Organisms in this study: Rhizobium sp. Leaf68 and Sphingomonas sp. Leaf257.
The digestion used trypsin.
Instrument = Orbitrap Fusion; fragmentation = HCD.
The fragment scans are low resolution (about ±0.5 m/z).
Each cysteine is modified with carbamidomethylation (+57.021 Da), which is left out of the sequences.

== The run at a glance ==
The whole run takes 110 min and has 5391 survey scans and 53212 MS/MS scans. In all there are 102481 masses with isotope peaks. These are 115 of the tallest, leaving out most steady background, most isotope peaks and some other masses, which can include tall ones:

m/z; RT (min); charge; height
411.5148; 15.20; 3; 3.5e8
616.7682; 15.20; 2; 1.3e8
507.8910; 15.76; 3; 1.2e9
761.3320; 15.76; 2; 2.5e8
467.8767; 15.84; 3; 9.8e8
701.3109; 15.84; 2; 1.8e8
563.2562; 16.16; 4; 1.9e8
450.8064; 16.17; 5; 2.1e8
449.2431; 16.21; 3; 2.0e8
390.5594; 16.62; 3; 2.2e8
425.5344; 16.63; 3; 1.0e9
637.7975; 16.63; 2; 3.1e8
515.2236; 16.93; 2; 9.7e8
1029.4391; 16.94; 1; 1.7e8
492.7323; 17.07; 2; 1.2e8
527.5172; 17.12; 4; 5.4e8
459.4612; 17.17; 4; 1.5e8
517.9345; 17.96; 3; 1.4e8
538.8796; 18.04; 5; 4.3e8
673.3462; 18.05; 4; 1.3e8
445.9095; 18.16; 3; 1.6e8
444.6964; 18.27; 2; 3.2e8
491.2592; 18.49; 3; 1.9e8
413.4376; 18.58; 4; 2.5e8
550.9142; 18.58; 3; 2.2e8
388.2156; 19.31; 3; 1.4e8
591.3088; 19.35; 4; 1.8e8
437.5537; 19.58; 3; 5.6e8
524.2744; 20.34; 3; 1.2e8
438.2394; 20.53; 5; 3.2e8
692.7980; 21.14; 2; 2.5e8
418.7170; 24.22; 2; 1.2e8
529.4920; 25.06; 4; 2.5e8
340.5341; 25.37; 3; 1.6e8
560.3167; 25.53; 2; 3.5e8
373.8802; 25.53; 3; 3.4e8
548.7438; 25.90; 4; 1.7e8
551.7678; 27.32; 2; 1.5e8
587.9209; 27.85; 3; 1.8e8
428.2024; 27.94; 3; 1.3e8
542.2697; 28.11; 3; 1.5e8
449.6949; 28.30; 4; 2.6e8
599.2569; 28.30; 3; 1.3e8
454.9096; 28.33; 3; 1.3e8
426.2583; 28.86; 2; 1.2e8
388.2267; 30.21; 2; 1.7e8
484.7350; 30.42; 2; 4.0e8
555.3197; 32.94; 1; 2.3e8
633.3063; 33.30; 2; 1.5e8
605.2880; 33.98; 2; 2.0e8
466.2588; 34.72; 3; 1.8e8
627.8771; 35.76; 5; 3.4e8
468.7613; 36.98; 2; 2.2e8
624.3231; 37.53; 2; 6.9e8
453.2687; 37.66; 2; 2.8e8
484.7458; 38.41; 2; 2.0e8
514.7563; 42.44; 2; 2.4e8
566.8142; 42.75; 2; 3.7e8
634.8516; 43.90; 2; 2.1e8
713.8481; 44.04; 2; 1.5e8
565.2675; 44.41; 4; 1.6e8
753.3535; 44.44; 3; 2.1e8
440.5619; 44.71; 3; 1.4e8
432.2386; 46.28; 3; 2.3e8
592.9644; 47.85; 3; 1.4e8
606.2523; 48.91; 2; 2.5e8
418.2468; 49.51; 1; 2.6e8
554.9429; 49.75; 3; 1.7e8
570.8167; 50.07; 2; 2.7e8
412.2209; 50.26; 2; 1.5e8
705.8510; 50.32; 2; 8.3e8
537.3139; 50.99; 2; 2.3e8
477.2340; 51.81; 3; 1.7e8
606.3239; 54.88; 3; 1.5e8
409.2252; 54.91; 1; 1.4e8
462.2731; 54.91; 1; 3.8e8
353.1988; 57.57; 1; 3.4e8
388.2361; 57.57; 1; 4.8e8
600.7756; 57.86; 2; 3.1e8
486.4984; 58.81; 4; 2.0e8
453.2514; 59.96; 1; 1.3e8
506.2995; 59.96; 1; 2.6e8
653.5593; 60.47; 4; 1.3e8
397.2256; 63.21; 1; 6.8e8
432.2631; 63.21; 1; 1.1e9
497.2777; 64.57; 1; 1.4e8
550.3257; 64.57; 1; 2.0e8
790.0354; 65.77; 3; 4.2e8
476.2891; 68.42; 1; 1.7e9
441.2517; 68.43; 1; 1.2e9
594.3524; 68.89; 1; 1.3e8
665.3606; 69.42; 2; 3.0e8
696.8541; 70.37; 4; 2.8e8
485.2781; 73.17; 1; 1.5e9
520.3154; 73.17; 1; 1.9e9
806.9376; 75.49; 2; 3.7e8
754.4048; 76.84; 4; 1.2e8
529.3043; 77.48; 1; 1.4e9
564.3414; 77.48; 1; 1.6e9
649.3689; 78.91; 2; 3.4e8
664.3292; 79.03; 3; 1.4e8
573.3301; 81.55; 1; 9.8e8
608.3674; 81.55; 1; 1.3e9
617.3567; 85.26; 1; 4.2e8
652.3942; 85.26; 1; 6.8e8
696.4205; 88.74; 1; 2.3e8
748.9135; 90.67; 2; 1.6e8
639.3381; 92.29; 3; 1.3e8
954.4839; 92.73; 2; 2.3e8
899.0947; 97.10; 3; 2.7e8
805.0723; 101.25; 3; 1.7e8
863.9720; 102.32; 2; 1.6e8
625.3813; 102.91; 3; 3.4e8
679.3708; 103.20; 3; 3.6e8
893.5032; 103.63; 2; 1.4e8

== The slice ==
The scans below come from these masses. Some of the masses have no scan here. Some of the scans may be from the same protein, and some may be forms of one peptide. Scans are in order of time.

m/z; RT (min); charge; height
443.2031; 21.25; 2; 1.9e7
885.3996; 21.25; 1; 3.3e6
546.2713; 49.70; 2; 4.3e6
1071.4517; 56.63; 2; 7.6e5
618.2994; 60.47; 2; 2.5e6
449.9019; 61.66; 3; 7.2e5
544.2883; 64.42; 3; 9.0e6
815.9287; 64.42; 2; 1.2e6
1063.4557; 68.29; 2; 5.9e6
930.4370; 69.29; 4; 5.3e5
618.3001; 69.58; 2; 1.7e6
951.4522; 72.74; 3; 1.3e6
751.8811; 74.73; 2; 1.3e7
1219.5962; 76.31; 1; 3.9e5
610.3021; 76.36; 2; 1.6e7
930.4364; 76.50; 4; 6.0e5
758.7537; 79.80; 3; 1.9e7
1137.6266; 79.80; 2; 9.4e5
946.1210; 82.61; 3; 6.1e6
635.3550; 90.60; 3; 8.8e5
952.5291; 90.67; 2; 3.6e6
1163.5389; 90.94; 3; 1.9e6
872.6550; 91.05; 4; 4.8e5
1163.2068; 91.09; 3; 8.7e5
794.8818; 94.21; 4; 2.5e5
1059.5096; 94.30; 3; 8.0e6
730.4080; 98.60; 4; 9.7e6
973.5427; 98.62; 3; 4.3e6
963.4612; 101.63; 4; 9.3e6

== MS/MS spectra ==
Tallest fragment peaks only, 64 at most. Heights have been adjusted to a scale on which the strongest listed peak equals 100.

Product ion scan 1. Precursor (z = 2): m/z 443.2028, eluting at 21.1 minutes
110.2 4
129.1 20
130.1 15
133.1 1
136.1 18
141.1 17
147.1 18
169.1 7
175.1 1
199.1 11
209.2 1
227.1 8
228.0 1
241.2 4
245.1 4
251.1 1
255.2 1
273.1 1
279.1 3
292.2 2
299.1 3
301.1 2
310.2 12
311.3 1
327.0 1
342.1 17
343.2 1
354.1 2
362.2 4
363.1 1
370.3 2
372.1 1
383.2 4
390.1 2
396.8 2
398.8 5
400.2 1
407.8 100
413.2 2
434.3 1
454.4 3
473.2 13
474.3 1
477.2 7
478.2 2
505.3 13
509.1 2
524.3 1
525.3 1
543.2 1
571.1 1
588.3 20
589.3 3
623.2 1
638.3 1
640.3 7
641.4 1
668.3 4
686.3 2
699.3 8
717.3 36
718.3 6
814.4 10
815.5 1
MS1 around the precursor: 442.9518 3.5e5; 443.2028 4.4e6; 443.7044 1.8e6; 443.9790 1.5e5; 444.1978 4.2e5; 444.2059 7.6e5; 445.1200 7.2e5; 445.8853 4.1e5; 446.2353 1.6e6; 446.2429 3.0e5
Proposed peptides:
* APEDYYK	almost certain
Protein: Tetratricopeptide repeat family protein (N4G62_09390, A0ABU5LQM0, Sphingomonas sanguinis)
Annotation: y1-18 = 129.1; Y immonium = 136.1; a2 = 141.1; y1 = 147.1; b2 = 169.1; y2-18 = 292.2; y2 = 310.2; y6^2 = 407.8; b4 = 413.2; y3 = 473.2; y3+i = 474.3; y4 = 588.3; y4+i = 589.3; y5-18 = 699.3; y5 = 717.3; y5+i = 718.3; y6 = 814.4; y6+i = 815.5

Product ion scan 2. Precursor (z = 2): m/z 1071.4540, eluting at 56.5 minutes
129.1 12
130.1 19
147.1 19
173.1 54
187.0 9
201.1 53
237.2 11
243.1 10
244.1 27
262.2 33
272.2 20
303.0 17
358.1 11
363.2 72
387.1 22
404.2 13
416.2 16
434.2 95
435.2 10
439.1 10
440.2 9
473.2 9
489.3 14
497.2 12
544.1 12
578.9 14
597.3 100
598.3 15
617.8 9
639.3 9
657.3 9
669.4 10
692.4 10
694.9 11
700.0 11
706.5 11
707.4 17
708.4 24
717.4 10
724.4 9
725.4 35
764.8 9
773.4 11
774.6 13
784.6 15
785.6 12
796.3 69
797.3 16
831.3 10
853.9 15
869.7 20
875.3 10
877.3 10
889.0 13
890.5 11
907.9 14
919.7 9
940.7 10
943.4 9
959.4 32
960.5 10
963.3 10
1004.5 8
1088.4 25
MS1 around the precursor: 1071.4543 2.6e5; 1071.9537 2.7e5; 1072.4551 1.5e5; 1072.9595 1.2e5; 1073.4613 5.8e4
Proposed peptides:
* SLADQNDYM[+15.9949]EYAQYATDK	almost certain
Protein: Tetratricopeptide repeat family protein (N4G62_09390, A0ABU5LQM0, Sphingomonas sanguinis)
Annotation: y1-18 = 129.1; y1-17 = 130.1; y1 = 147.1; a2 = 173.1; b2 = 201.1; a3 or y2-18 = 244.1; y2 = 262.2; b3 = 272.2; y3 = 363.2; b4 = 387.1; y4-18 = 416.2; y4 = 434.2; y4+i = 435.2; b5-18 = 497.2; y5 = 597.3; y5+i = 598.3; y11^2 = 700.0; y6 = 725.4; y7 = 796.3; y7+i = 797.3; y8 = 959.4; y8+i = 960.5; y9 = 1088.4

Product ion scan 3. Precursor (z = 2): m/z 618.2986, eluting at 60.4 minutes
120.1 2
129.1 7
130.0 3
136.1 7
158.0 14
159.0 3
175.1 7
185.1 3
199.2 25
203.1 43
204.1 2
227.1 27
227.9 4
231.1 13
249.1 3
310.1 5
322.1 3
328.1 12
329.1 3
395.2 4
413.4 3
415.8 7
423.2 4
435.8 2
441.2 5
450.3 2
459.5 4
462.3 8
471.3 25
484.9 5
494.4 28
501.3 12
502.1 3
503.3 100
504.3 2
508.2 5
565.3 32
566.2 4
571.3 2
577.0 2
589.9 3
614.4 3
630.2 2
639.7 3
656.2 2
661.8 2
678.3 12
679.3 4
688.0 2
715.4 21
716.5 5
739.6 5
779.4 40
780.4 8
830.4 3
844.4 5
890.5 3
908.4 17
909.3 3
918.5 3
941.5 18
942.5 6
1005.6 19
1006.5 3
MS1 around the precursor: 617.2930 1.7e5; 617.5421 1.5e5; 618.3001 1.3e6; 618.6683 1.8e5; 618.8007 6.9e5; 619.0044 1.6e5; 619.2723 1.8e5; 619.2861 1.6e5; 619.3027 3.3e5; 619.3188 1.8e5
Proposed peptides:
* MVPETLGWM[+15.9949]R	almost certain
Protein: Tetratricopeptide repeat family protein (N4G62_09390, A0ABU5LQM0, Sphingomonas sanguinis)
Annotation: y1-17 = 158.0; y1 = 175.1; a2 = 203.1; b2 = 231.1; b3-18 = 310.1; y2 = 322.1; b3 = 328.1; y8-18^2 = 494.4; y8^2 = 503.3; y3 = 508.2; y4 = 565.3; y4+i = 566.2; y5 = 678.3; y5+i = 679.3; y6 = 779.4; y6+i = 780.4; y7-18 = 890.5; y7 = 908.4; y7+i = 909.3; y8 = 1005.6; y8+i = 1006.5

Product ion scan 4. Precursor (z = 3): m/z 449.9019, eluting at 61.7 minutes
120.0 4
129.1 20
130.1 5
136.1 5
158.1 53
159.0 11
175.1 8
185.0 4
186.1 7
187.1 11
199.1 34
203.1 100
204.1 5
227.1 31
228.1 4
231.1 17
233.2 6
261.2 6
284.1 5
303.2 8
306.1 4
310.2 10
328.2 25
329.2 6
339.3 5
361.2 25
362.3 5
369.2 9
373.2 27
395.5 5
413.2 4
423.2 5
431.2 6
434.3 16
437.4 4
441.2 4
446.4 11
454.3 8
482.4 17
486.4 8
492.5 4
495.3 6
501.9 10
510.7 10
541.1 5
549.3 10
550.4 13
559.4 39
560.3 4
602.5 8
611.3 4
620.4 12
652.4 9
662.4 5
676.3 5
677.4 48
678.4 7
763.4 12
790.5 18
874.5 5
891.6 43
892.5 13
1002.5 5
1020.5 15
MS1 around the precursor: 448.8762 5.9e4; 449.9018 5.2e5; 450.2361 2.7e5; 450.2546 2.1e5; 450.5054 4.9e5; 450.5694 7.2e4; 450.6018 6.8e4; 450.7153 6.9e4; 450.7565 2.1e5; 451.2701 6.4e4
Relative to scan 3, this peptide measures about 112.10 Da heavier. The peaks in common include that scan's b2 and b3. Moved by the same mass: scan 3's y2 to 434.3 (y3 here), y3 to 620.4 (y4 here), y4 to 677.4 (y5 here), y5 to 790.5 (y6 here), y6 to 891.6 (y7 here).
Proposed peptides:
* MVPETLGWMRK	almost certain
Protein: Tetratricopeptide repeat family protein (N4G62_09390, A0ABU5LQM0, Sphingomonas sanguinis)
Annotation: y1-18 = 129.1; a2 = 203.1; b2 = 231.1; y2 = 303.2; b3-18 = 310.2; b3 = 328.2; y5^2 = 339.3; y9^3 = 373.2; y3 = 434.3; y7-18^2 = 437.4; y7^2 = 446.4; y8-18^2 = 501.9; y8^2 = 510.7; y9-18^2 = 550.4; y9^2 = 559.4; y4 = 620.4; y5 = 677.4; y5+i = 678.4; y6 = 790.5; y7-17 = 874.5; y7 = 891.6; y7+i = 892.5; y8 = 1020.5

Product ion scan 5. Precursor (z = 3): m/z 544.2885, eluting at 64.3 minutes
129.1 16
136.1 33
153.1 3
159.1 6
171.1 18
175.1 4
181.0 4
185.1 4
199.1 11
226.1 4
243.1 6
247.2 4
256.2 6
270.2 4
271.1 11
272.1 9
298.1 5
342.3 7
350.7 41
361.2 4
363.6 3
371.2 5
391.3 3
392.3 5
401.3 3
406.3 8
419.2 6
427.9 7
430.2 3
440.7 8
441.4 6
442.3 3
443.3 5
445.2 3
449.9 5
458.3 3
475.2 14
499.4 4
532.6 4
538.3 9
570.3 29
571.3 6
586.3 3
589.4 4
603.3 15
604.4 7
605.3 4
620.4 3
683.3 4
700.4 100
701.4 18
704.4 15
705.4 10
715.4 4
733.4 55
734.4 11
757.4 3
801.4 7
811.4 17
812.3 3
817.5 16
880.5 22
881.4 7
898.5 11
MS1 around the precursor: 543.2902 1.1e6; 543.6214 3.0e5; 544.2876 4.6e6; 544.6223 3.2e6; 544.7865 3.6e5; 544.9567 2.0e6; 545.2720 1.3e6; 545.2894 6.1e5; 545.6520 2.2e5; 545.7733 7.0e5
Proposed peptides:
* KWIAAYPTPQNWR	almost certain
Protein: Tetratricopeptide repeat family protein (N4G62_09390, A0ABU5LQM0, Sphingomonas sanguinis)
Annotation: Y immonium = 136.1; W immonium = 159.1; y1 = 175.1; b2-17 = 298.1; y5^2 = 350.7; y2 = 361.2; y6^2 = 401.3; y7^2 = 449.9; y3 = 475.2; b4 = 499.4; p-18^3 = 538.3; b5 = 570.3; b5+i = 571.3; y4-17 = 586.3; y4 = 603.3; y4+i = 604.4; y5-17 = 683.3; y5 = 700.4; y5+i = 701.4; b6-18 = 715.4; b6 = 733.4; b6+i = 734.4; y6 = 801.4; y7-18 = 880.5; y7 = 898.5

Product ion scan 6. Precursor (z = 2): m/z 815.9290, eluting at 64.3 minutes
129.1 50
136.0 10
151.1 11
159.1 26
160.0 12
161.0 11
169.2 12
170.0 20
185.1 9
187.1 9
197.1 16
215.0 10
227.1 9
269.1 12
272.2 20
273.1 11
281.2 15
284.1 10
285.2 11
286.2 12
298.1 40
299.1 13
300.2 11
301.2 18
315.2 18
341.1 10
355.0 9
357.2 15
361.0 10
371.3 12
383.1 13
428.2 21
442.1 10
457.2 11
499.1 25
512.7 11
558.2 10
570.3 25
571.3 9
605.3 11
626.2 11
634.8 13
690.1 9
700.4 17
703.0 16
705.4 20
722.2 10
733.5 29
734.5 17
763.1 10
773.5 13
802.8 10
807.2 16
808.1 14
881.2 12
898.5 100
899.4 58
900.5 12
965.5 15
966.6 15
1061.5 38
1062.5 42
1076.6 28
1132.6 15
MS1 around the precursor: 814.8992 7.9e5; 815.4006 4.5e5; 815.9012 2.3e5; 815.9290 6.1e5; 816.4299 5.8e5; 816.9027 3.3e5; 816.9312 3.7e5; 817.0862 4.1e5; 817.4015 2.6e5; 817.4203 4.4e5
Same neutral mass as scan 5, at another charge and at about the same time. The peaks in common include scan 5's b5, b6, y5 and y7.
Proposed peptides:
* KWIAAYPTPQNWR	almost certain
Protein: Tetratricopeptide repeat family protein (N4G62_09390, A0ABU5LQM0, Sphingomonas sanguinis)
Annotation: Y immonium = 136.0; W immonium = 159.1; b2-17 = 298.1; b2 = 315.2; b3 = 428.2; y3-18 = 457.2; b5 = 570.3; b5+i = 571.3; y5 = 700.4; a6 = 705.4; b6 = 733.5; b6+i = 734.5; y7 = 898.5; y7+i = 899.4; y8 = 1061.5; y9 = 1132.6

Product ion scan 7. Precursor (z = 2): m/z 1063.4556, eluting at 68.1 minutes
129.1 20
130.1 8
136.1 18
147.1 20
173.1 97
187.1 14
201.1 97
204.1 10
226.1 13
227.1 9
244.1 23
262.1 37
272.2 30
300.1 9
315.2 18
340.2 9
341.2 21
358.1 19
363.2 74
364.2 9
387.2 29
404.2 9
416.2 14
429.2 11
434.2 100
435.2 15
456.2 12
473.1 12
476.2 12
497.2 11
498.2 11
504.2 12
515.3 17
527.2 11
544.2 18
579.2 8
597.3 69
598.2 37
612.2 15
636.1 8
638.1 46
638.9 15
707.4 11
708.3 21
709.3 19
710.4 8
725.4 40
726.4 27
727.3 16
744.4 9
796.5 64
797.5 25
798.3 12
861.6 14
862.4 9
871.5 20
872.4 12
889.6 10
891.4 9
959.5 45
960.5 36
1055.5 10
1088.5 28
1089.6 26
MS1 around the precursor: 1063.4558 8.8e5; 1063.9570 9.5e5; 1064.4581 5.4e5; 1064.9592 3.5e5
Against scan 2, this peptide measures about 16.00 Da lighter. Shared peaks include scan 2's y2, y3, y4, y5, y6, y7, y8 and y9.
Proposed peptides:
* SLADQNDYMEYAQYATDK	almost certain
Protein: Tetratricopeptide repeat family protein (N4G62_09390, A0ABU5LQM0, Sphingomonas sanguinis)
Annotation: y1-18 = 129.1; Y immonium = 136.1; y1 = 147.1; a2 = 173.1; b2 = 201.1; a3 or y2-18 = 244.1; y2 = 262.1; b3 = 272.2; y3 = 363.2; y3+i = 364.2; b4 = 387.2; y4-18 = 416.2; y4 = 434.2; y4+i = 435.2; b5-18 = 497.2; b5 = 515.3; y5 = 597.3; b6-17 = 612.2; y6-18 = 707.4; y6-17 = 708.3; y6 = 725.4; b7 = 744.4; y7 = 796.5; y7+i = 797.5; y8 = 959.5; y9 = 1088.5

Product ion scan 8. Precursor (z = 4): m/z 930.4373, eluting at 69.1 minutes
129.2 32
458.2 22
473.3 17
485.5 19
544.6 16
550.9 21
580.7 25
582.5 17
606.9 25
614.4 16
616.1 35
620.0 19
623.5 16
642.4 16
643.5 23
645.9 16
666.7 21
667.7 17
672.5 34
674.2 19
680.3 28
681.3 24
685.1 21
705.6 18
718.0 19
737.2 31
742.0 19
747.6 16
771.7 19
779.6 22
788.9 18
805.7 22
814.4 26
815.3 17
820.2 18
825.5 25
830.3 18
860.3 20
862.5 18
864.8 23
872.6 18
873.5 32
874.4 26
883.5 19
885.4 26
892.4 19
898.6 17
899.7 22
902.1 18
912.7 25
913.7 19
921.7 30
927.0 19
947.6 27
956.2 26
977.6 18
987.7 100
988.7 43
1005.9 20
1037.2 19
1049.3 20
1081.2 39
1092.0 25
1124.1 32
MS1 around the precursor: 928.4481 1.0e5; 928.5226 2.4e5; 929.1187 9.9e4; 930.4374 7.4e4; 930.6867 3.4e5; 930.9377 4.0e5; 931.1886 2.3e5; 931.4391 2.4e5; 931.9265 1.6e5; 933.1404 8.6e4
Proposed peptides:
* SKIEMGDVAGGNAELSSVIDQM[+15.9949]NASGQKAPEDYYK	highly likely
Protein: Tetratricopeptide repeat family protein (N4G62_09390, A0ABU5LQM0, Sphingomonas sanguinis)
Annotation: y1-18 = 129.2; b4 = 458.2; y3 = 473.3; b13^2 = 616.1; y11^2 = 643.5; b14^2 = 680.3; b15^2 = 737.2; y6 = 814.4; y6+i = 815.3; b8 = 860.3; b18^2 = 873.5; y7 = 885.4; y24^3 = 892.4; y17^2 or b20^2 = 987.7; y18^2 = 1037.2; y20^2 = 1124.1

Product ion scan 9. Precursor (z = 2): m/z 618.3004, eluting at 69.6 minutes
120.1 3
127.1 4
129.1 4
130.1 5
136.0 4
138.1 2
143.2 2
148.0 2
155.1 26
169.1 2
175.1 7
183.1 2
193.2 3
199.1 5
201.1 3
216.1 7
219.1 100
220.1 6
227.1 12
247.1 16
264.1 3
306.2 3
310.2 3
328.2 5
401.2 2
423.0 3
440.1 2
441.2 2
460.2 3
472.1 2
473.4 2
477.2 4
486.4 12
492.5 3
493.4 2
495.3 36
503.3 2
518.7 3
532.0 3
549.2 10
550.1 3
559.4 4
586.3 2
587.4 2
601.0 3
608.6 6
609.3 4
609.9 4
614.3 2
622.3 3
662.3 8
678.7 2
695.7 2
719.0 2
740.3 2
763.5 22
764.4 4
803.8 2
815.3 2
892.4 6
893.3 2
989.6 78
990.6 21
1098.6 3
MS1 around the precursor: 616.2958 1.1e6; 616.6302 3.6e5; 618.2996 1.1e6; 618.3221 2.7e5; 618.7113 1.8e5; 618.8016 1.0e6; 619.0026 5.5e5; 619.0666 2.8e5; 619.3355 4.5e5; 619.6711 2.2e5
Proposed peptides:
* M[+15.9949]VPETLGWMR	almost certain
Protein: Tetratricopeptide repeat family protein (N4G62_09390, A0ABU5LQM0, Sphingomonas sanguinis)
Annotation: a1 = 120.1; y1 = 175.1; a2 = 219.1; b2 = 247.1; y2 = 306.2; y8-18^2 = 486.4; y8^2 = 495.3; y4 = 549.2; y4+i = 550.1; y5 = 662.3; y6 = 763.5; y6+i = 764.4; y7 = 892.4; y7+i = 893.3; y8 = 989.6; y8+i = 990.6

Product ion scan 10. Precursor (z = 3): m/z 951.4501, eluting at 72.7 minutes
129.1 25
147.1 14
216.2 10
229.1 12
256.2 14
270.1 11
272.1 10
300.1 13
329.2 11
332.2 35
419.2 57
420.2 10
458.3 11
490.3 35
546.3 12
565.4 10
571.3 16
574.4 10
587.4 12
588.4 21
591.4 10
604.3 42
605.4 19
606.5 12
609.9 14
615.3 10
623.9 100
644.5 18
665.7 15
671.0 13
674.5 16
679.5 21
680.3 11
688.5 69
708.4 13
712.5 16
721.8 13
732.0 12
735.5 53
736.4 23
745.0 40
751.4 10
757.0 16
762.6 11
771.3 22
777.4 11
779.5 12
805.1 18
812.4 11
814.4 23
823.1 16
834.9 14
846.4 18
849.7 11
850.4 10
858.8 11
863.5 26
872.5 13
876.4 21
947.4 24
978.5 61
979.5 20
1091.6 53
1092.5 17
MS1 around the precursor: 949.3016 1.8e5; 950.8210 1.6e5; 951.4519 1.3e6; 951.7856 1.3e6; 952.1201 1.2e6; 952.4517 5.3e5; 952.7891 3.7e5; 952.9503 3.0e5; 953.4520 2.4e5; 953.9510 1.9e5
Proposed peptides:
* SKIEM[+15.9949]GDVAGGNAELSSVIDQMNASGQK	almost certain
Protein: Tetratricopeptide repeat family protein (N4G62_09390, A0ABU5LQM0, Sphingomonas sanguinis)
Annotation: y1 = 147.1; b2 = 216.2; b3 = 329.2; y3 = 332.2; y4 = 419.2; y4+i = 420.2; b4 = 458.3; y5 = 490.3; y10^2 = 546.3; b12^2 = 588.4; y6 = 604.3; b13^2 = 623.9; b14-18^2 = 679.5; b14^2 = 688.5; y7 = 735.5; y7+i = 736.4; b15^2 = 745.0; b7 = 777.4; b16-18^2 = 779.5; b17-18^2 = 823.1; y8-17 = 846.4; y8 = 863.5; b18-18^2 = 872.5; b8 = 876.4; b9 = 947.4; y9 = 978.5; y9+i = 979.5; y10 = 1091.6; y10+i = 1092.5

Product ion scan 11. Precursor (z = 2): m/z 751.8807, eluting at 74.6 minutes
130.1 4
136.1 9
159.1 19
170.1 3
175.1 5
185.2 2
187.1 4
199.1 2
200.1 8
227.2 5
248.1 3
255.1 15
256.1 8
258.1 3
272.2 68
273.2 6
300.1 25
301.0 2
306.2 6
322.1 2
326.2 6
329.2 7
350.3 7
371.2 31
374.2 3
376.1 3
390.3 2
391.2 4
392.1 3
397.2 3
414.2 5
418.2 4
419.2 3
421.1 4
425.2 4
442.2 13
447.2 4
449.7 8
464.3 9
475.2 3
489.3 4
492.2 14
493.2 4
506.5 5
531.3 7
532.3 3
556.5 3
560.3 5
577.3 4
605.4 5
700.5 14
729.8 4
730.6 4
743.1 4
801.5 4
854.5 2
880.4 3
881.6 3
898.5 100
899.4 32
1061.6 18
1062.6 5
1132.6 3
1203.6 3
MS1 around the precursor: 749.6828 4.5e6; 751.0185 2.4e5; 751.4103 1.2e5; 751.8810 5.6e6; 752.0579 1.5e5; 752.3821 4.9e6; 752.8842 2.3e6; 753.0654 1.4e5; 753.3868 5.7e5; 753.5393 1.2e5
Against scan 6, this peptide measures about 128.10 Da lighter. Shared peaks include scan 6's y5, y7, y8 and y9. Shifted by that mass: that scan's b3 to 300.1 (b2 here), b5 to 442.2 (b4 here), b6 to 605.4 (b5 here).
Proposed peptides:
* WIAAYPTPQNWR	almost certain
Protein: Tetratricopeptide repeat family protein (N4G62_09390, A0ABU5LQM0, Sphingomonas sanguinis)
Annotation: Y immonium = 136.1; y1 = 175.1; a2 = 272.2; b2 = 300.1; b3 = 371.2; a4 = 414.2; b4 = 442.2; y7^2 = 449.7; y3 = 475.2; y8^2 = 531.3; a5 = 577.3; b5 = 605.4; y5 = 700.5; y6 = 801.5; y7-18 = 880.4; y7 = 898.5; y7+i = 899.4; y8 = 1061.6; y8+i = 1062.6; y9 = 1132.6; y10 = 1203.6

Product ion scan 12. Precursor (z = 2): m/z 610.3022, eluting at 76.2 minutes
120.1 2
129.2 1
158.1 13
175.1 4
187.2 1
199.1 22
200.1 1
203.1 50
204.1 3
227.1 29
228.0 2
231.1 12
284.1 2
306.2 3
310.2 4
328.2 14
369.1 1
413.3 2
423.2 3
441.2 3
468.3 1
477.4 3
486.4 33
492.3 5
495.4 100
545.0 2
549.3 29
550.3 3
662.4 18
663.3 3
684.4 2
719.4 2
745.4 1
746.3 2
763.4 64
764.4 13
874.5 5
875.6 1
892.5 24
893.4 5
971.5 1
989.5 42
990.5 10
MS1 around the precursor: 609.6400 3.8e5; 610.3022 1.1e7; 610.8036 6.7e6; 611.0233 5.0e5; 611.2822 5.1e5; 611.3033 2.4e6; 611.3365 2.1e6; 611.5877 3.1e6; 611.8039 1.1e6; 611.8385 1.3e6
Relative to scan 3, the neutral mass is about 15.99 Da lighter. Recurring here: that scan's b2, b3 and y1. Moved by the same mass: that scan's y2 to 306.2, y3 to 492.3, y4 to 549.3, y5 to 662.4, y6 to 763.4.
Proposed peptides:
* MVPETLGWMR	almost certain
Protein: Tetratricopeptide repeat family protein (N4G62_09390, A0ABU5LQM0, Sphingomonas sanguinis)
Annotation: y1-17 = 158.1; y1 = 175.1; a2 = 203.1; b2 = 231.1; y2 = 306.2; b3-18 = 310.2; b3 = 328.2; y8-18^2 = 486.4; y3 = 492.3; y8^2 = 495.4; y9^2 = 545.0; y4 = 549.3; y4+i = 550.3; y5 = 662.4; y5+i = 663.3; y6-18 = 745.4; y6 = 763.4; y6+i = 764.4; y7-18 = 874.5; y7-18+i = 875.6; y7 = 892.5; y7+i = 893.4; y8-18 = 971.5; y8 = 989.5; y8+i = 990.5

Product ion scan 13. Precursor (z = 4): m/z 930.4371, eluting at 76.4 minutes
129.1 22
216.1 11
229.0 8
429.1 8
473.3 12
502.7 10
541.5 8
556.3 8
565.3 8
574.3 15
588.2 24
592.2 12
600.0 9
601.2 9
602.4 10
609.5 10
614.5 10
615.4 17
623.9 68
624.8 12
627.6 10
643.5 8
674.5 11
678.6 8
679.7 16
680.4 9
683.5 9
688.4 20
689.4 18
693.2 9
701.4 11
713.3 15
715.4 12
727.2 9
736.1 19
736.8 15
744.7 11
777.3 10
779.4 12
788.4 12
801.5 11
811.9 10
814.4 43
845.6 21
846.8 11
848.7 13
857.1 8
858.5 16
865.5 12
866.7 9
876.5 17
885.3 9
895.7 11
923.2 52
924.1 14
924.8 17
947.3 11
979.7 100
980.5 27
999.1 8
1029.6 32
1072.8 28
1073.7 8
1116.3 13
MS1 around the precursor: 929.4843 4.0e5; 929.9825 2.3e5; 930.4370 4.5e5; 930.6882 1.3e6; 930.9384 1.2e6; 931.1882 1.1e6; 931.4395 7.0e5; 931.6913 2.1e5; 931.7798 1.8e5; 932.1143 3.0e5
The same precursor as scan 8, but 7 min later. A modification may sit on another residue here, which would move the fragments between the two sites. The peaks in common include that scan's y3, y6, y7 and y11^2.
Proposed peptides:
* SKIEM[+15.9949]GDVAGGNAELSSVIDQMNASGQKAPEDYYK	almost certain
Protein: Tetratricopeptide repeat family protein (N4G62_09390, A0ABU5LQM0, Sphingomonas sanguinis)
Annotation: y1-18 = 129.1; b2 = 216.1; y3 = 473.3; b10^2 = 502.7; y10^2 = 600.0; b13^2 = 623.9; y11^2 = 643.5; b14^2 = 688.4; y13^2 or b15-18^2 = 736.1; b7 = 777.3; b16^2 = 788.4; y14^2 = 801.5; y6 = 814.4; b8-18 = 858.5; y15^2 = 865.5; b8 = 876.5; y7 = 885.3; y16^2 = 923.2; b9 = 947.3; y17^2 = 979.7; y19^2 = 1072.8; y20^2 or b22-18^2 = 1116.3

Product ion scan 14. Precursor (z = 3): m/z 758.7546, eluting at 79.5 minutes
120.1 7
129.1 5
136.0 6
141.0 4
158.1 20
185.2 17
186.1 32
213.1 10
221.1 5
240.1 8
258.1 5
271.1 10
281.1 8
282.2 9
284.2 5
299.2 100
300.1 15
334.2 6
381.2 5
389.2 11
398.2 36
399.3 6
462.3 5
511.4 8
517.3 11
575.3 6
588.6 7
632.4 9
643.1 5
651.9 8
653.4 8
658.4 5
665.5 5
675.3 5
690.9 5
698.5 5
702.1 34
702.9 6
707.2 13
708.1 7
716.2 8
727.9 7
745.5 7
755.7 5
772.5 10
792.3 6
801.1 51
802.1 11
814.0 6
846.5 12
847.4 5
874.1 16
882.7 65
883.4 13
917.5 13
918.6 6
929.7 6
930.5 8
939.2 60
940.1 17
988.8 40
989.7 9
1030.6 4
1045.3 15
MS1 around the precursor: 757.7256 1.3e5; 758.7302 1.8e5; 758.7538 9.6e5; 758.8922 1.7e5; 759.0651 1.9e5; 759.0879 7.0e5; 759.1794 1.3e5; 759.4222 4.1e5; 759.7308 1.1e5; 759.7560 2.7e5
Proposed peptides:
* NALVIYGLQQGSLATLDKNQK	almost certain
Protein: Tetratricopeptide repeat family protein (N4G62_09390, A0ABU5LQM0, Sphingomonas sanguinis)
Annotation: y1-18 = 129.1; Y immonium = 136.0; a2 = 158.1; b2 = 186.1; a3 = 271.1; b3-18 = 281.1; b3-17 = 282.2; b3 = 299.2; b4-17 = 381.2; y3 = 389.2; b4 = 398.2; b4+i = 399.3; b5 = 511.4; y4 = 517.3; y5 = 632.4; y12^2 = 651.9; y13^2 = 716.2; y6 = 745.5; y14^2 = 772.5; y15^2 = 801.1; y7 = 846.5; y7+i = 847.4; y16^2 = 882.7; y8 = 917.5; y8+i = 918.6; y17-17^2 or y17-18^2 = 930.5; y17^2 = 939.2; y18^2 = 988.8; y9 = 1030.6; y19^2 = 1045.3

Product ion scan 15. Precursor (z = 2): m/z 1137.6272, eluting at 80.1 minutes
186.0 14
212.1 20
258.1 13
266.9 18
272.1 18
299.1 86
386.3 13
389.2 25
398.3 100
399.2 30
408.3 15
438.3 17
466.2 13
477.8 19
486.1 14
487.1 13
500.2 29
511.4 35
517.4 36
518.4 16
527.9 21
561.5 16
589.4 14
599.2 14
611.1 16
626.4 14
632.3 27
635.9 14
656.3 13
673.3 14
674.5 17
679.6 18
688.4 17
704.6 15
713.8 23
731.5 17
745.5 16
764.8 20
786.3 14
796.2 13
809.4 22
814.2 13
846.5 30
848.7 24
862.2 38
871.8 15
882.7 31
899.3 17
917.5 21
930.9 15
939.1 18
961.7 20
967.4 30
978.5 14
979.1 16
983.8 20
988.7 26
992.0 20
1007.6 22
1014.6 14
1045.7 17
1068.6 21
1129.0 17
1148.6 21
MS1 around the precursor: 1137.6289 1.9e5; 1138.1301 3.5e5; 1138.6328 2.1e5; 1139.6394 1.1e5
The same neutral mass as scan 14, at another charge. The peaks in common include scan 14's y4, y5, y6, y7, y8, y16^2, y17^2 and y18^2.
Proposed peptides:
* NALVIYGLQQGSLATLDKNQK	almost certain
Protein: Tetratricopeptide repeat family protein (N4G62_09390, A0ABU5LQM0, Sphingomonas sanguinis)
Annotation: b2 = 186.0; b3 = 299.1; y3 = 389.2; b4 = 398.3; b4+i = 399.2; b5 = 511.4; y4 = 517.4; y4+i = 518.4; y5 = 632.3; b6-18 = 656.3; b6 = 674.5; b7 = 731.5; y6 = 745.5; y7 = 846.5; y16^2 = 882.7; y8 = 917.5; y17^2 = 939.1; y18^2 = 988.7

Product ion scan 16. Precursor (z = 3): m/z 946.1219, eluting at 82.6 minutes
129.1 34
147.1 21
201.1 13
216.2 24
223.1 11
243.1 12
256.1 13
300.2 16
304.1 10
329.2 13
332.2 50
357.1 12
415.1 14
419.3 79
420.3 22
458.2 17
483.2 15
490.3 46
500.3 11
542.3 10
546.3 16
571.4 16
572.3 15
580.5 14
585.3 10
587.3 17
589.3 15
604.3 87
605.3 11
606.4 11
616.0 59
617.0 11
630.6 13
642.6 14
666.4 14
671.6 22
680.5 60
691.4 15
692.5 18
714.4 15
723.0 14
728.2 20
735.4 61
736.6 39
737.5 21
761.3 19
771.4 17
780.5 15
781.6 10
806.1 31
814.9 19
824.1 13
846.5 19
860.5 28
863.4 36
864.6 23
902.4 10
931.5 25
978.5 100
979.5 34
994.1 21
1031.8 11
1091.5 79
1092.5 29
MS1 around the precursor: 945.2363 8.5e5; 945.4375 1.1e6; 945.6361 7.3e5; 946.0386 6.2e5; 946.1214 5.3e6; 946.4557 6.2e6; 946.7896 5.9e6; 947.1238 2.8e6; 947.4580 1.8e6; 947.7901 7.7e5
Compared with scan 10, this peptide measures about 15.98 Da lighter. The peaks in common include scan 10's y4, y5, y6, y7, y8, y9, y10 and y10^2. Shifted by that mass, divided by the ion's charge: that scan's b7 to 761.3, b8 to 860.5, b9 to 931.5, b12^2 to 580.5, b13^2 to 616.0.
Proposed peptides:
* SKIEMGDVAGGNAELSSVIDQMNASGQK	almost certain
Protein: Tetratricopeptide repeat family protein (N4G62_09390, A0ABU5LQM0, Sphingomonas sanguinis)
Annotation: y1-18 = 129.1; y1 = 147.1; b2 = 216.2; b3 = 329.2; y3 = 332.2; y4 = 419.3; y4+i = 420.3; b4 = 458.2; y5 = 490.3; y10^2 = 546.3; b12^2 = 580.5; y6-17 = 587.3; b5 = 589.3; y6 = 604.3; y6+i = 605.3; b13^2 = 616.0; b14^2 = 680.5; y7 = 735.4; b15^2 = 736.6; b7 = 761.3; b16-18^2 = 771.4; b16^2 = 780.5; b17-18^2 = 814.9; b17^2 = 824.1; b8 = 860.5; y8 = 863.4; y8+i = 864.6; b9 = 931.5; y9 = 978.5; y9+i = 979.5; y10 = 1091.5; y10+i = 1092.5

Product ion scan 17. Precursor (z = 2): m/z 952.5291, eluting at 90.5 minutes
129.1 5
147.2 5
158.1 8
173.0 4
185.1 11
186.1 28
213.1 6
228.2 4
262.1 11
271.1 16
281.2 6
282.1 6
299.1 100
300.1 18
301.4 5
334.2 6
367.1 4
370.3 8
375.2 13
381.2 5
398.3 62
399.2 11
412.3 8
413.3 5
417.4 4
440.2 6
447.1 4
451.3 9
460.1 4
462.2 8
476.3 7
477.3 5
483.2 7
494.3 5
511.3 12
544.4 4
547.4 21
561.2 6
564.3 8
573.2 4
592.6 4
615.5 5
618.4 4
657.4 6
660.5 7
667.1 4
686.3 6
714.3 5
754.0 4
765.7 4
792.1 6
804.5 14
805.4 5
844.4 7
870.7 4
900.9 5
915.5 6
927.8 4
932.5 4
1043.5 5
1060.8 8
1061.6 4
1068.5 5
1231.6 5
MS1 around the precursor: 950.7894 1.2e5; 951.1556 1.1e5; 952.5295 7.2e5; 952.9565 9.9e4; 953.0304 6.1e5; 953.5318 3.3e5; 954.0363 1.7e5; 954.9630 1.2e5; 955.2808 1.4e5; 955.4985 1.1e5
Against scan 15, the neutral mass is about 370.20 Da lighter. The peaks in common include that scan's b2, b3, b4 and b5. Shifted by that mass: scan 15's y4 to 147.2 (y1 here), y5 to 262.1 (y2 here), y6 to 375.2 (y3 here), y7 to 476.3 (y4 here), y8 to 547.4 (y5 here).
Proposed peptides:
* NALVIYGLQQGSLATLDK	almost certain
Protein: Tetratricopeptide repeat family protein (N4G62_09390, A0ABU5LQM0, Sphingomonas sanguinis)
Annotation: y1-18 = 129.1; y1 = 147.2; a2 = 158.1; b2 = 186.1; y2 = 262.1; a3 = 271.1; b3-18 = 281.2; b3 = 299.1; a4 = 370.3; y3 = 375.2; b4-17 = 381.2; b4 = 398.3; b4+i = 399.2; y4 = 476.3; a5 = 483.2; b5-17 = 494.3; b5 = 511.3; y5 = 547.4; b6-17 = 657.4; y6 = 660.5; b7-17 = 714.3; y14^2 = 754.0; y8 = 804.5; y8+i = 805.4; b8 = 844.4; y9-17 = 915.5; y9 = 932.5; y10-17 = 1043.5

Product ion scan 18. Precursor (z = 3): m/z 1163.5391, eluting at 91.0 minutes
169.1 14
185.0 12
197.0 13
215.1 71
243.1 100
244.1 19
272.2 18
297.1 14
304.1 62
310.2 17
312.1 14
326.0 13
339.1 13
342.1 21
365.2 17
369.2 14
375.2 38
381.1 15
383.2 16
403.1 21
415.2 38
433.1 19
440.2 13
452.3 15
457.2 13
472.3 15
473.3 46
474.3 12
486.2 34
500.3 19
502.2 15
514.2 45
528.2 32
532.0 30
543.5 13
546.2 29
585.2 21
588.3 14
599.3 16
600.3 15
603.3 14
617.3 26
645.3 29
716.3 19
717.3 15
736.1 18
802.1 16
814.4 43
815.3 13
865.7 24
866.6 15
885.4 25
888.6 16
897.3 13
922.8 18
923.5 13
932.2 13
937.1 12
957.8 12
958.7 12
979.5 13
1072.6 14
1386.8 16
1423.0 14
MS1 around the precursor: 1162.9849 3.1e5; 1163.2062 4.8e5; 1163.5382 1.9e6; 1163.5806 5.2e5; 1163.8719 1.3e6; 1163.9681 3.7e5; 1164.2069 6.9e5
Proposed peptides:
* IEMGDVAGGNAELSSVIDQMNASGQKAPEDYYK at M+1	almost certain
Protein: Tetratricopeptide repeat family protein (N4G62_09390, A0ABU5LQM0, Sphingomonas sanguinis)
Annotation: a2 = 215.1; b2 = 243.1; y2 = 310.2; y3 = 473.3; y3+i = 474.3; b5-18 = 528.2; b5 = 546.2; y4 = 588.3; a6 = 617.3; b6 = 645.3; b7 = 716.3; y5 = 717.3; y6 = 814.4; y6+i = 815.3; y7 = 885.4; y16^2 = 922.8; y17^2 = 979.5; y19^2 = 1072.6; y26^2 = 1386.8

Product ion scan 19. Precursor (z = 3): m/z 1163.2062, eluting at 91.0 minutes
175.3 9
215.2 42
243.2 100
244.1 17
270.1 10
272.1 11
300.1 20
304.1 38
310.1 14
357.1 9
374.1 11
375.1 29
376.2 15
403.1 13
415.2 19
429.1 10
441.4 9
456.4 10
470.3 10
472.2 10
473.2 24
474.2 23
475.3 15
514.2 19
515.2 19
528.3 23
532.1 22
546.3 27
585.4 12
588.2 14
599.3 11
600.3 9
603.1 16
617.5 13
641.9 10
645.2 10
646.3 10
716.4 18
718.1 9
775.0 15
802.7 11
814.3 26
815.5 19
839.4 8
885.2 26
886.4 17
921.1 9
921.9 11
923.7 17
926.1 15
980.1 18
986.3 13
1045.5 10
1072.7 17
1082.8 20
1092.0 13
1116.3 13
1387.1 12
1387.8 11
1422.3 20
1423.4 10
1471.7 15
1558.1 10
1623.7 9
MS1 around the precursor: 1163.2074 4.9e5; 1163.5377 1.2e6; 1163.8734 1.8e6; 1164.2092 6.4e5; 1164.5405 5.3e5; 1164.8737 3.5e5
Against scan 1, the neutral mass is about 2602.21 Da heavier. The peaks in common include that scan's y2, y3, y4 and y6.
Proposed peptides:
* IEMGDVAGGNAELSSVIDQMNASGQKAPEDYYK	highly likely
Protein: Tetratricopeptide repeat family protein (N4G62_09390, A0ABU5LQM0, Sphingomonas sanguinis)
Annotation: a2 = 215.2; b2 = 243.2; y2 = 310.1; b3 = 374.1; y3 = 473.2; b5-18 = 528.3; b5 = 546.3; y4 = 588.2; b6 = 645.2; b7 = 716.4; y6 = 814.3; y7 = 885.2; y19^2 = 1072.7; y31^3 = 1082.8; y20^2 = 1116.3; y26^2 = 1387.1; y27^2 = 1422.3; y28^2 = 1471.7; y30^2 = 1558.1; y31^2 = 1623.7

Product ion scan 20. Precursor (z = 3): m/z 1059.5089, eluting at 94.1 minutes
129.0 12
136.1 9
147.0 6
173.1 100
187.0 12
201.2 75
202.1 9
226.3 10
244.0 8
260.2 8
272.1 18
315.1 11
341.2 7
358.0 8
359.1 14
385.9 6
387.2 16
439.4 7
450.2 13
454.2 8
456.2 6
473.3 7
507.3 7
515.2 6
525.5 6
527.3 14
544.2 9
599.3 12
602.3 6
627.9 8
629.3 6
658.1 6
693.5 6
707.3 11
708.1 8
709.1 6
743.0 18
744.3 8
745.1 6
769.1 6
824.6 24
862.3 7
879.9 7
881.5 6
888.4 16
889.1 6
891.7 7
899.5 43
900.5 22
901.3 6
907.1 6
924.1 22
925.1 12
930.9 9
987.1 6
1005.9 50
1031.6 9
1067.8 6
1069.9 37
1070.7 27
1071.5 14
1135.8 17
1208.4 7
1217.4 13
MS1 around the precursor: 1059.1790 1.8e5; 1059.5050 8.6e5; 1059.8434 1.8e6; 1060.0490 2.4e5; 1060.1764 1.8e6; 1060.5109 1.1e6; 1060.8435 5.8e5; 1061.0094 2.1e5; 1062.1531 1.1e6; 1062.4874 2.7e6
Relative to scan 7, this peptide measures about 1050.61 Da heavier. Recurring here: scan 7's b2, b3, b4, b5, b7 and y1.
Proposed peptides:
* SLADQNDYMEYAQYATDKGLPAEAATVLK	almost certain
Protein: Tetratricopeptide repeat family protein (N4G62_09390, A0ABU5LQM0, Sphingomonas sanguinis)
Annotation: y1-18 = 129.0; Y immonium = 136.1; y1 = 147.0; a2 = 173.1; b2 = 201.2; y2 = 260.2; b3 = 272.1; b6^2 = 315.1; y3-18 = 341.2; y3 = 359.1; b4 = 387.2; y9^2 = 450.2; b5 = 515.2; y12^2 = 599.3; y6 = 602.3; b6 = 629.3; y14^2 = 707.3; y15^2 = 743.0; b7 = 744.3; y16^2 = 824.6; y9-18 = 881.5; y17^2 or y24^3 = 888.4; y9 = 899.5; y9+i = 900.5; y18^2 or b16-18^2 = 924.1; y25^3 = 930.9; y19^2 = 1005.9; y20^2 = 1069.9; y21^2 = 1135.8; y22^2 = 1217.4

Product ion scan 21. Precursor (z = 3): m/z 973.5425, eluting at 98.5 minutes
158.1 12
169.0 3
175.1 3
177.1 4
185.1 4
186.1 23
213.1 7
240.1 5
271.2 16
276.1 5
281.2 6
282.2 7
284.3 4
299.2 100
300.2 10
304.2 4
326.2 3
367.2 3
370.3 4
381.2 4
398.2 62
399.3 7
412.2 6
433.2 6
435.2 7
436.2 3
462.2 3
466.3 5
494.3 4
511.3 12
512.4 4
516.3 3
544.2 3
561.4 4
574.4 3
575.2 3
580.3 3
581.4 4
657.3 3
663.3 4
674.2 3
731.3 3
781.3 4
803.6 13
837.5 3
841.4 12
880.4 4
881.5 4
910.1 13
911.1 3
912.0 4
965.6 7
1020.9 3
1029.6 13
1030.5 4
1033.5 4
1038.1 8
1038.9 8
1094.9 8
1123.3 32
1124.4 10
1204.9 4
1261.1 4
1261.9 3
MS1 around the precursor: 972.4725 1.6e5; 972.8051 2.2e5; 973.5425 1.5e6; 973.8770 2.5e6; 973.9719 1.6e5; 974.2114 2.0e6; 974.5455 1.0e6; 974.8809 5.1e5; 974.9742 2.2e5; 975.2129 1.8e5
Compared with scan 14, the neutral mass is about 644.36 Da heavier. Shared peaks include scan 14's b2, b3, b4 and b5. Shifted by that mass, divided by the ion's charge: scan 14's y3 to 1033.5 (y8 here), y13^2 to 1038.1 (y18^2 here), y15^2 to 1123.3 (y20^2 here), y17^2 to 1261.1 (y22^2 here).
Proposed peptides:
* NALVIYGLQQGSLATLDKNQKLDLFR	almost certain
Protein: Tetratricopeptide repeat family protein (N4G62_09390, A0ABU5LQM0, Sphingomonas sanguinis)
Annotation: a2 or y1-17 = 158.1; b2-17 = 169.0; y1 = 175.1; b2 = 186.1; a3 = 271.2; b3-18 = 281.2; b3-17 = 282.2; b3 = 299.2; y2-18 = 304.2; b4-17 = 381.2; b4 = 398.2; b4+i = 399.3; y3 = 435.2; y3+i = 436.2; b5-17 = 494.3; b5 = 511.3; b5+i = 512.4; y9^2 = 581.4; b6-17 = 657.3; y5 = 663.3; y13^2 = 781.3; y21^3 = 803.6; y22^3 = 841.4; y15^2 = 881.5; y16^2 = 910.1; y8 = 1033.5; y18^2 = 1038.1; y20^2 = 1123.3; y22^2 = 1261.1

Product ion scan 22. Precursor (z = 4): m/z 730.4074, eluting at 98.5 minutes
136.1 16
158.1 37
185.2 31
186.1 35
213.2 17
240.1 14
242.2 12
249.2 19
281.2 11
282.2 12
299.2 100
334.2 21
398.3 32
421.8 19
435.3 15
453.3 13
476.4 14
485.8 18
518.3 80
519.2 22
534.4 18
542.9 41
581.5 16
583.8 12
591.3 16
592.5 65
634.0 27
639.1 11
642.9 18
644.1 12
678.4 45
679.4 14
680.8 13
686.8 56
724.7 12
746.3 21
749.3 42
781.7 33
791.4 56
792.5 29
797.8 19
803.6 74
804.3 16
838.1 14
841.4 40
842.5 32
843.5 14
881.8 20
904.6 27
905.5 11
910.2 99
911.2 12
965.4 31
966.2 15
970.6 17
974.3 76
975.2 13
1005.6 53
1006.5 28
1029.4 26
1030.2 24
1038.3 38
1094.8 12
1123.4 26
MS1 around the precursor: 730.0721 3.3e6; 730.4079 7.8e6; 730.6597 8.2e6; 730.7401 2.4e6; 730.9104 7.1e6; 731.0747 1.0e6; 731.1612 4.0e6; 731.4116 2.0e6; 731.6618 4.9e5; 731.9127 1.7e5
The same neutral mass as scan 21, at another charge and at about the same time. Recurring here: that scan's y9^2, y13^2, y15^2, y16^2, y18^2, y20^2, y21^3 and y22^3.
Proposed peptides:
* NALVIYGLQQGSLATLDKNQKLDLFR	almost certain
Protein: Tetratricopeptide repeat family protein (N4G62_09390, A0ABU5LQM0, Sphingomonas sanguinis)
Annotation: Y immonium = 136.1; a2 = 158.1; b2 = 186.1; b3-18 = 281.2; b3-17 = 282.2; b3 = 299.2; b4 = 398.3; y3 = 435.3; y9^2 = 581.5; y10^2 = 639.1; y20^3 = 749.3; y13^2 = 781.7; y6 = 791.4; y6+i = 792.5; y21^3 = 803.6; y14^2 = 838.1; y22^3 = 841.4; y15^2 = 881.8; y16^2 = 910.2; y17^2 = 974.3; y18^2 = 1038.3; y19^2 = 1094.8; y20^2 = 1123.4

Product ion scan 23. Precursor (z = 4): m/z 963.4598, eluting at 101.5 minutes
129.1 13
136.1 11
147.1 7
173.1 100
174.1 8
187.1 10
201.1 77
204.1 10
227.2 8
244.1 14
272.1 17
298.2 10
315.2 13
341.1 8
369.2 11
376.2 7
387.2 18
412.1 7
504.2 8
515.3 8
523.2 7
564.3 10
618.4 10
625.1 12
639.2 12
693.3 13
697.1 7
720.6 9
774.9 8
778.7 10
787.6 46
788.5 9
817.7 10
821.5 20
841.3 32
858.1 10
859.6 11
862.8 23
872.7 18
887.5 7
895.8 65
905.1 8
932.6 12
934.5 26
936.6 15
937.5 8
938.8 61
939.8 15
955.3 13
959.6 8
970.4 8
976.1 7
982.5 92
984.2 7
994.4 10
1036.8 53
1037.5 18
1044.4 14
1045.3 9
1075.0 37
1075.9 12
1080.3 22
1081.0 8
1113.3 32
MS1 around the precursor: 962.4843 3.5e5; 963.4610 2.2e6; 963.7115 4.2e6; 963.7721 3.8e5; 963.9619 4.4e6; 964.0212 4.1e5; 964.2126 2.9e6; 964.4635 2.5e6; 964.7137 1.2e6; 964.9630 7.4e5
Against scan 20, this peptide measures about 674.31 Da heavier. Recurring here: that scan's b2, b3, b4, b5, b6^2 and y1. Moved by the same mass, divided by the ion's charge: scan 20's y2 to 934.5 (y9 here), y9^2 to 787.6 (y16^2 here), y12^2 to 936.6 (y19^2 here), y14^2 to 1044.4 (y21^2 here), y15^2 to 1080.3 (y22^2 here).
Proposed peptides:
* SLADQNDYMEYAQYATDKGLPAEAATVLKEGMATGK	almost certain
Protein: Tetratricopeptide repeat family protein (N4G62_09390, A0ABU5LQM0, Sphingomonas sanguinis)
Annotation: y1-18 = 129.1; Y immonium = 136.1; y1 = 147.1; a2 = 173.1; y2-17 = 187.1; b2 = 201.1; y2 = 204.1; a3 = 244.1; b3 = 272.1; b6^2 = 315.2; b4-18 = 369.2; y4 = 376.2; b4 = 387.2; b5 = 515.3; y6 = 564.3; y7 = 693.3; y22^3 = 720.6; y23^3 = 774.9; y16^2 = 787.6; y24^3 = 817.7; y8 = 821.5; y25^3 = 841.3; y18^2 = 872.7; y26^3 = 895.8; y9 = 934.5; y19^2 = 936.6; y27^3 = 938.8; y28^3 = 982.5; y20^2 = 994.4; y29^3 = 1036.8; y21^2 = 1044.4; y30^3 = 1075.0; y22^2 = 1080.3

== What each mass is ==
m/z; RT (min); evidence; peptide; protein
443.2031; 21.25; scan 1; APEDYYK; Tetratricopeptide repeat family protein (A0ABU5LQM0)
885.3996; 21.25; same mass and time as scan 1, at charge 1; APEDYYK; Tetratricopeptide repeat family protein (A0ABU5LQM0)
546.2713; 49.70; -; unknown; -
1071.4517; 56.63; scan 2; SLADQNDYM[+15.9949]EYAQYATDK; Tetratricopeptide repeat family protein (A0ABU5LQM0)
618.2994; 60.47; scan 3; MVPETLGWM[+15.9949]R; Tetratricopeptide repeat family protein (A0ABU5LQM0)
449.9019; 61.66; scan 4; MVPETLGWMRK; Tetratricopeptide repeat family protein (A0ABU5LQM0)
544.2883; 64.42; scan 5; KWIAAYPTPQNWR; Tetratricopeptide repeat family protein (A0ABU5LQM0)
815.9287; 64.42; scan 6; KWIAAYPTPQNWR; Tetratricopeptide repeat family protein (A0ABU5LQM0)
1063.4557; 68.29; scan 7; SLADQNDYMEYAQYATDK; Tetratricopeptide repeat family protein (A0ABU5LQM0)
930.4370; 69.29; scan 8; SKIEMGDVAGGNAELSSVIDQM[+15.9949]NASGQKAPEDYYK; Tetratricopeptide repeat family protein (A0ABU5LQM0)
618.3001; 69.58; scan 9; M[+15.9949]VPETLGWMR; Tetratricopeptide repeat family protein (A0ABU5LQM0)
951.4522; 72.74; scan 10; SKIEM[+15.9949]GDVAGGNAELSSVIDQMNASGQK; Tetratricopeptide repeat family protein (A0ABU5LQM0)
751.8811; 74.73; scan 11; WIAAYPTPQNWR; Tetratricopeptide repeat family protein (A0ABU5LQM0)
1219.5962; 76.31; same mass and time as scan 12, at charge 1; MVPETLGWMR; Tetratricopeptide repeat family protein (A0ABU5LQM0)
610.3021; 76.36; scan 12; MVPETLGWMR; Tetratricopeptide repeat family protein (A0ABU5LQM0)
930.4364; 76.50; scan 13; SKIEM[+15.9949]GDVAGGNAELSSVIDQMNASGQKAPEDYYK; Tetratricopeptide repeat family protein (A0ABU5LQM0)
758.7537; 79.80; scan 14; NALVIYGLQQGSLATLDKNQK; Tetratricopeptide repeat family protein (A0ABU5LQM0)
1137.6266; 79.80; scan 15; NALVIYGLQQGSLATLDKNQK; Tetratricopeptide repeat family protein (A0ABU5LQM0)
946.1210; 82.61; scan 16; SKIEMGDVAGGNAELSSVIDQMNASGQK; Tetratricopeptide repeat family protein (A0ABU5LQM0)
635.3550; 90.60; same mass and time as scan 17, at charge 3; NALVIYGLQQGSLATLDK; Tetratricopeptide repeat family protein (A0ABU5LQM0)
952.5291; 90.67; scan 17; NALVIYGLQQGSLATLDK; Tetratricopeptide repeat family protein (A0ABU5LQM0)
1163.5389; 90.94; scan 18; IEMGDVAGGNAELSSVIDQMNASGQKAPEDYYK at M+1; Tetratricopeptide repeat family protein (A0ABU5LQM0)
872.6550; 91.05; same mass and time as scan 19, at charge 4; IEMGDVAGGNAELSSVIDQMNASGQKAPEDYYK; Tetratricopeptide repeat family protein (A0ABU5LQM0)
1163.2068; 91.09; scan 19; IEMGDVAGGNAELSSVIDQMNASGQKAPEDYYK; Tetratricopeptide repeat family protein (A0ABU5LQM0)
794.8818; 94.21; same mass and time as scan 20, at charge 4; SLADQNDYMEYAQYATDKGLPAEAATVLK; Tetratricopeptide repeat family protein (A0ABU5LQM0)
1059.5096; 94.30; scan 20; SLADQNDYMEYAQYATDKGLPAEAATVLK; Tetratricopeptide repeat family protein (A0ABU5LQM0)
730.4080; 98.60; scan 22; NALVIYGLQQGSLATLDKNQKLDLFR; Tetratricopeptide repeat family protein (A0ABU5LQM0)
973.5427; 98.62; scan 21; NALVIYGLQQGSLATLDKNQKLDLFR; Tetratricopeptide repeat family protein (A0ABU5LQM0)
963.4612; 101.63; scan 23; SLADQNDYMEYAQYATDKGLPAEAATVLKEGMATGK; Tetratricopeptide repeat family protein (A0ABU5LQM0)

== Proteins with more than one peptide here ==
- Scans 1, 2, 3, 4, 5, 6, 7, 8, 9, 10, 11, 12, 13, 14, 15, 16, 17, 18, 19, 20, 21, 22 and 23: 14 peptides of Tetratricopeptide repeat family protein (N4G62_09390, A0ABU5LQM0, Sphingomonas sanguinis). These scans cover residues 175-209, 220-268 and 275-310 of its 429 residues.